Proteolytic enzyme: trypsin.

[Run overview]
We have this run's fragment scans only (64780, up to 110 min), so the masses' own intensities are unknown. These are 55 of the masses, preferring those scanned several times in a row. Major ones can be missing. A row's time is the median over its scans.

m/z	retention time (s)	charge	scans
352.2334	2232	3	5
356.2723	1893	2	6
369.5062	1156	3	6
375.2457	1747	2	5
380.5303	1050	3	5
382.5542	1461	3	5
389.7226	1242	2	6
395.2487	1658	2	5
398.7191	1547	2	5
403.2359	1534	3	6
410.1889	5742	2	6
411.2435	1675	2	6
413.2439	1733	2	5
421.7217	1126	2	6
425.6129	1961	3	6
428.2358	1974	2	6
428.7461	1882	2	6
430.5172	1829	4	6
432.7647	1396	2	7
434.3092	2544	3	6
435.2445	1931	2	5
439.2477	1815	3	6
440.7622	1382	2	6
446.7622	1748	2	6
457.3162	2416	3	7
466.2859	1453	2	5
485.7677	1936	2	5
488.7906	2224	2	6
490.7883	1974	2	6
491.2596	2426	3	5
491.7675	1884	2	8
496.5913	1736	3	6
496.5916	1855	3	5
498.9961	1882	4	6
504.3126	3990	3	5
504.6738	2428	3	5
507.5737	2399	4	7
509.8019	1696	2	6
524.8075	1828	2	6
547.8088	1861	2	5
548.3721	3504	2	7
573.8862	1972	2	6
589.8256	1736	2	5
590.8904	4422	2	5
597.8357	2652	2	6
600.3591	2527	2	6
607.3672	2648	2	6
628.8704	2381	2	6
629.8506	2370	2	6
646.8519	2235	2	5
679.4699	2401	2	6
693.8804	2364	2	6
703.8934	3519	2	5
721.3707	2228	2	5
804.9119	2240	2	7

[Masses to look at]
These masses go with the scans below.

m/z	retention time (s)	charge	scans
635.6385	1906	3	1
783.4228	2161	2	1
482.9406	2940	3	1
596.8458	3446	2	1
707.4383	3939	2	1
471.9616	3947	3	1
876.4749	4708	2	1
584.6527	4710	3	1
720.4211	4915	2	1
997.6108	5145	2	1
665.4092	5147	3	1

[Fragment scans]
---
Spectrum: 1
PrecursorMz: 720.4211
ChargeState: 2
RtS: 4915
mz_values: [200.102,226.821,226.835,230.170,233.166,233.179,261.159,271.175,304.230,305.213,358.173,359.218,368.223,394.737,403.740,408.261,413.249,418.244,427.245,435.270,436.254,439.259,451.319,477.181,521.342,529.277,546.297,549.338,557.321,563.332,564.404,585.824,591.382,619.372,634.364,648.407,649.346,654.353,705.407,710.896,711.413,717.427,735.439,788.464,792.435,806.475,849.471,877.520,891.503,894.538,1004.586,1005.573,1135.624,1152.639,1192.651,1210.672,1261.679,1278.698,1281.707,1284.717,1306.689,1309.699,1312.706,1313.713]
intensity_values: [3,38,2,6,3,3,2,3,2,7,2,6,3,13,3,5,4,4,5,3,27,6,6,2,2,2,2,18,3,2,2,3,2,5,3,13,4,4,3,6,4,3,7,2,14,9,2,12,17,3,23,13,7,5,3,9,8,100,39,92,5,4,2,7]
Putative peptide: [TMTpro]-MIVSAAQFIR 0.99
Assignments:
mz,ion
271.175,y2-NH3
305.213,cleaved tag
358.173,internal SAAQ
408.261,a1
418.244,y3-NH3
435.270,y3
436.254,b1
521.342,a2
546.297,y4-NH3
549.338,b2
563.332,y4
634.364,y5
648.407,b3
705.407,y6
711.413,precursor-H2O²⁺
717.427,b4-H2O
735.439,b4
788.464,b5-H2O
792.435,y7
806.475,b5
877.520,b6
891.503,y8
1004.586,y9
1005.573,b7
1152.639,b8

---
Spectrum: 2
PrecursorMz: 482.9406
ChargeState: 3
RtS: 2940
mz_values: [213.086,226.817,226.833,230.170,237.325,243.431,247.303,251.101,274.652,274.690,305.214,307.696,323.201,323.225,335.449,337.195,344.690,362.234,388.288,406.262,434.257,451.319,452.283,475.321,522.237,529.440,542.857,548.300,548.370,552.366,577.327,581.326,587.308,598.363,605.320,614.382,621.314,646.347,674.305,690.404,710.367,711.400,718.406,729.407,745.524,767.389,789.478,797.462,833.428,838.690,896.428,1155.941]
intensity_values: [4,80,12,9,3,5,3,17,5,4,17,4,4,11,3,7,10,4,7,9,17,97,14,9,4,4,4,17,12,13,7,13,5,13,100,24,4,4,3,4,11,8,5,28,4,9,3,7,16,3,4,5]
Putative peptide: [TMTpro]-ENGIDYK[TMTpro] 0.99
Assignments:
mz,ion
305.214,cleaved tag
307.696,y2²⁺
406.262,a1
434.257,b1
451.319,y1
548.300,b2
577.327,a3
587.308,b3-H2O
605.320,b3
614.382,y2
690.404,a4
711.400,y3-H2O
718.406,b4
729.407,y3
833.428,b5

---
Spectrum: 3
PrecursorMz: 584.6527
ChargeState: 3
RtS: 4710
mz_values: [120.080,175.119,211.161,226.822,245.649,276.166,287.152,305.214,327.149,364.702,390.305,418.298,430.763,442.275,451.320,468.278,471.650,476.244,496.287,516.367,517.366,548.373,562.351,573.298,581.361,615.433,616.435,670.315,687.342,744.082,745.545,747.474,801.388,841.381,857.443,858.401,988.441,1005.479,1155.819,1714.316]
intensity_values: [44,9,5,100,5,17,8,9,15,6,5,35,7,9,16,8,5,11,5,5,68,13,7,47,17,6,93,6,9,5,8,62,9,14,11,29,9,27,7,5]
Putative peptide: [TMTpro]-LVVMFGNNPAETR 0.99
Assignments:
mz,ion
120.080,Imm-F
175.119,y1
276.166,y2
287.152,y5²⁺
305.214,cleaved tag
390.305,a1
418.298,b1
476.244,y4
517.366,b2
573.298,y5
616.435,b3
670.315,y6-NH3
687.342,y6
747.474,b4
801.388,y7
841.381,y8-NH3
858.401,y8
988.441,y9-NH3
1005.479,y9

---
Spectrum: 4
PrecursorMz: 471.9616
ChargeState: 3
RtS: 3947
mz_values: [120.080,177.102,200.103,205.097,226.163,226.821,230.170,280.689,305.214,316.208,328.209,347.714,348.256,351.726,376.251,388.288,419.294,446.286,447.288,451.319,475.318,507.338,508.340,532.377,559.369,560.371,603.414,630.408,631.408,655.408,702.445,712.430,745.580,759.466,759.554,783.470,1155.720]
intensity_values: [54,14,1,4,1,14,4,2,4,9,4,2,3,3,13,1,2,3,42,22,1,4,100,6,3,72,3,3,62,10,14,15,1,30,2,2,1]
Putative peptide: [TMTpro]-AALAAGFGK[TMTpro] 0.99
Assignments:
mz,ion
120.080,Imm-F
177.102,internal GF-CO
200.103,internal AAG
205.097,internal GF
226.163,y1²⁺
305.214,cleaved tag
328.209,y3²⁺
348.256,a1
376.251,b1
419.294,a2
447.288,b2
451.319,y1
508.340,y2
532.377,a3
560.371,b3
603.414,a4
631.408,b4
655.408,y3
702.445,b5
712.430,y4
759.466,b6
783.470,y5

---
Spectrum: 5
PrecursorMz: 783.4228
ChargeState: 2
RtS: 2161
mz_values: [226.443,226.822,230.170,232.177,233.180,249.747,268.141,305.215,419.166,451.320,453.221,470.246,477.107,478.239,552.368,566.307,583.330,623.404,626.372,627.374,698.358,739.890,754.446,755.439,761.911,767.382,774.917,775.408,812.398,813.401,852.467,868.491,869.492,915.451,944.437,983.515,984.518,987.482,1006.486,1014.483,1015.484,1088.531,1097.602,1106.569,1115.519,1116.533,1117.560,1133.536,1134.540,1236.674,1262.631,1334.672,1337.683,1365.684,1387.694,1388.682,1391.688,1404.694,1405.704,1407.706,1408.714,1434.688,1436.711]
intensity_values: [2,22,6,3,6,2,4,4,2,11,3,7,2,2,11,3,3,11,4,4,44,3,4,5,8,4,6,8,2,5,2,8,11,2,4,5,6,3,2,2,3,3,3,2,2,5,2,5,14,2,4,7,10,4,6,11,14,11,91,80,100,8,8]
Putative peptide: ANQRLDNMATK[TMTpro] 0.99
Assignments:
mz,ion
305.215,cleaved tag
451.320,y1
453.221,b4-NH3
470.246,b4
552.368,y2
566.307,b5-NH3
583.330,b5
623.404,y3
698.358,b6
754.446,y4
774.917,precursor-NH3²⁺
812.398,b7
868.491,y5
983.515,y6
984.518,y6 M+1
1014.483,b9
1115.519,b10

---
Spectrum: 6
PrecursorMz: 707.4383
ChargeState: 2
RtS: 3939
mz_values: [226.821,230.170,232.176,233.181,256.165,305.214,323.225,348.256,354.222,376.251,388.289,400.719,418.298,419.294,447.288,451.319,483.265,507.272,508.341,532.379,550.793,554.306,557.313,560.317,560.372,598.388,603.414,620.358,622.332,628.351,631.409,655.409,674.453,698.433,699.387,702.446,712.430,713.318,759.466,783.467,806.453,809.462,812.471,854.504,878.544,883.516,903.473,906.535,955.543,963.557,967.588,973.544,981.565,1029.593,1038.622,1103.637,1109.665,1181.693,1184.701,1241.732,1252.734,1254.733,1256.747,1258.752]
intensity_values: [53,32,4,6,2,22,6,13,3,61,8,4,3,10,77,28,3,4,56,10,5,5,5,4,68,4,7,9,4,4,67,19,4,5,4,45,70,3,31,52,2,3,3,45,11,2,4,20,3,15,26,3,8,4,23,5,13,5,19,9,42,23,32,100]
The same neutral mass as scan 4, at another charge and at about the same time. Recurring here: scan 4's b4, b5, b6, y1, y2, y3, y4 and y5.
Putative peptide: [TMTpro]-AALAAGFGK[TMTpro] 0.99
Assignments:
mz,ion
256.165,internal ALA
305.214,cleaved tag
348.256,a1
376.251,b1
419.294,a2
447.288,b2
451.319,y1
508.341,y2
532.379,a3
560.372,b3
603.414,a4
631.409,b4
655.409,y3
674.453,a5
698.433,precursor-H2O²⁺
702.446,b5
712.430,y4
759.466,b6
783.467,y5
854.504,y6
878.544,a7
906.535,b7
963.557,b8
967.588,y7
1038.622,y8

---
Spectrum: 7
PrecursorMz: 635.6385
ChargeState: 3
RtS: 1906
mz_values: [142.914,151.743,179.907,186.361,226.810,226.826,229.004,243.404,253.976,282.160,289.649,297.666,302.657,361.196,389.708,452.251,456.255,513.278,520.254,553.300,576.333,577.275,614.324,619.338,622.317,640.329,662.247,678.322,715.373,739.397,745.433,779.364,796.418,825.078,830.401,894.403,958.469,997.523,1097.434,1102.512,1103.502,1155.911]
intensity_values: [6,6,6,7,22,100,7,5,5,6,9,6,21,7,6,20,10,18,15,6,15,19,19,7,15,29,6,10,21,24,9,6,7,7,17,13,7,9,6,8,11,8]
Putative peptide: [TMTpro]-M[Oxidation]TSVGSQDTTGPM[Oxidation]TR 0.99
Assignments:
mz,ion
452.251,b1
456.255,y4-CH4SO
513.278,y5-CH4SO
520.254,y4
553.300,b2
576.333,b3-CH4SO
577.275,y5
614.324,y6-CH4SO
622.317,b3-H2O
640.329,b3
678.322,y6
715.373,y7-CH4SO
739.397,b4
779.364,y7
796.418,b5
830.401,y8-CH4SO
894.403,y8
1102.512,y11-CH4SO

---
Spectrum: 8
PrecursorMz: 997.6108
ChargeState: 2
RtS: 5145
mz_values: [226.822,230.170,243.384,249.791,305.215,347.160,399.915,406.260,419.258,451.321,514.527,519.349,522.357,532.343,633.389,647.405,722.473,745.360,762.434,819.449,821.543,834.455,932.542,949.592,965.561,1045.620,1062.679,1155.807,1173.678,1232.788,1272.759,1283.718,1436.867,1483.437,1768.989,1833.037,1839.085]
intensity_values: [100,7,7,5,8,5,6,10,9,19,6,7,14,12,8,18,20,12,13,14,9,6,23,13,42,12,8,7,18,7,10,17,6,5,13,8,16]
Putative peptide: [TMTpro]-NLTEGLLQVSLAK[TMTpro] 0.99
Assignments:
mz,ion
305.215,cleaved tag
419.258,b1
451.321,y1
522.357,y2
532.343,b2
633.389,b3
722.473,y4
762.434,b4
819.449,b5
821.543,y5
932.542,b6
949.592,y6
1045.620,b7
1062.679,y7
1173.678,b8
1232.788,y9
1272.759,b9

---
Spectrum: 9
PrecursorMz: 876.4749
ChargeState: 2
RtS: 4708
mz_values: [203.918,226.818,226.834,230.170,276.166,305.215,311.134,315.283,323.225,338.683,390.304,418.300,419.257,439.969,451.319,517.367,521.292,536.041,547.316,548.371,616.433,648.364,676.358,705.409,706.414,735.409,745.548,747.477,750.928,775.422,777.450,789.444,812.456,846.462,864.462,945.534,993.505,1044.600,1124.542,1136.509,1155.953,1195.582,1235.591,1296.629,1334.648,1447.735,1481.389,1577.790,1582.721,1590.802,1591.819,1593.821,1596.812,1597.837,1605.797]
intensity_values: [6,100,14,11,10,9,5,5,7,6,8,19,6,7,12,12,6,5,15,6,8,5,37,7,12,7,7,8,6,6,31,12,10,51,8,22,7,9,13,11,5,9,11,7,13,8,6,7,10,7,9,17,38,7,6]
Same neutral mass as scan 3, in a different charge state and at about the same time. Shared peaks include scan 3's b1, b2, b3, b4 and y2.
Putative peptide: [TMTpro]-LVVMFGNNPAETR 0.90
Assignments:
mz,ion
276.166,y2
305.215,cleaved tag
390.304,a1
418.300,b1
517.367,b2
616.433,b3
747.477,b4
1136.509,y10
1235.591,y11
1334.648,y12
Probably mixed in: [TMTpro]-NQEIGVVGGGDTAMEEAQFLTR (3+, m/z 876.11): b2 547.316, b3 676.358, y6 735.409, b4 789.444, b5 846.462, y7 864.462, b6 945.534, y8 993.505, b7 1044.600, y9 1124.542, y10 1195.582, y11 1296.629, y15 1582.721

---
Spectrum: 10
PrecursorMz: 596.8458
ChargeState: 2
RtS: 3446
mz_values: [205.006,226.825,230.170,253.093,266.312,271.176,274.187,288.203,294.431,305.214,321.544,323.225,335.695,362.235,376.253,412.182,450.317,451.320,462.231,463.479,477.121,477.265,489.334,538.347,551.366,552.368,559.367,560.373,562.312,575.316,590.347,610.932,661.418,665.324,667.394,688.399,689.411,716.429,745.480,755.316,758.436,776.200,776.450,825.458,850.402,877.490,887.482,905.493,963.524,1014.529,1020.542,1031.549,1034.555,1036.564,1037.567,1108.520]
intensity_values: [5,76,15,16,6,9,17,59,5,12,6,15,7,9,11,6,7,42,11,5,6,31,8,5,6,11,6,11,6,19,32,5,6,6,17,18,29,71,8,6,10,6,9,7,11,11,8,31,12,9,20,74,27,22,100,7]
Putative peptide: [TMTpro]-GDLVSEIR 0.80
Assignments:
mz,ion
271.176,y2-NH3
288.203,y2
305.214,cleaved tag
362.235,b1
477.265,b2
590.347,b3
661.418,a4
689.411,b4
716.429,y6
758.436,b5-H2O
776.450,b5
877.490,a6
887.482,b6-H2O
905.493,b6

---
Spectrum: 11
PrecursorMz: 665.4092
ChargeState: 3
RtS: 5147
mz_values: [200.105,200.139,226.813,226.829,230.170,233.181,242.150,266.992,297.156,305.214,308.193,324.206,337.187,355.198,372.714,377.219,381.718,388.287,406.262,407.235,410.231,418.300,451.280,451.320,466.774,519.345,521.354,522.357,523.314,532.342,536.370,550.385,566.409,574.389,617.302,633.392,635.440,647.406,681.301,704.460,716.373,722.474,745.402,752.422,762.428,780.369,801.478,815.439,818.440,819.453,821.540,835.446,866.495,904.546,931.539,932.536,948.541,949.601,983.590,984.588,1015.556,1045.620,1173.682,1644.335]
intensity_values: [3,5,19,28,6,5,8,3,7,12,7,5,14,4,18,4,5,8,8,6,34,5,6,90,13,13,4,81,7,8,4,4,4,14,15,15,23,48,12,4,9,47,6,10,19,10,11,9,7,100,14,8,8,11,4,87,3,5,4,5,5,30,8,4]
Same neutral mass as scan 8, at another charge and at about the same time. The peaks in common include scan 8's b6, b7, b8, y1, y2, y4, y5 and y6.
Putative peptide: [TMTpro]-NLTEGLLQVSLAK[TMTpro] 0.99
Assignments:
mz,ion
242.150,internal LQ
305.214,cleaved tag
451.320,y1
522.357,y2
532.342,b2
633.392,b3
635.440,y3
704.460,y4-H2O
722.474,y4
745.402,b4-NH3
762.428,b4
819.453,b5
821.540,y5
904.546,a6
932.536,b6
949.601,y6
1045.620,b7
1173.682,b8

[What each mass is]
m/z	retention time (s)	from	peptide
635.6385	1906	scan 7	[TMTpro]-M[Oxidation]TSVGSQDTTGPM[Oxidation]TR
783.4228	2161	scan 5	ANQRLDNMATK[TMTpro]
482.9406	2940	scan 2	[TMTpro]-ENGIDYK[TMTpro]
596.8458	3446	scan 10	[TMTpro]-GDLVSEIR (uncertain)
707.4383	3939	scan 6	[TMTpro]-AALAAGFGK[TMTpro]
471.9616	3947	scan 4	[TMTpro]-AALAAGFGK[TMTpro]
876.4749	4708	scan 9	[TMTpro]-LVVMFGNNPAETR
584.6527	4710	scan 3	[TMTpro]-LVVMFGNNPAETR
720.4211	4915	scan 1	[TMTpro]-MIVSAAQFIR
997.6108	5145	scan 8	[TMTpro]-NLTEGLLQVSLAK[TMTpro]
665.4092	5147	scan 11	[TMTpro]-NLTEGLLQVSLAK[TMTpro]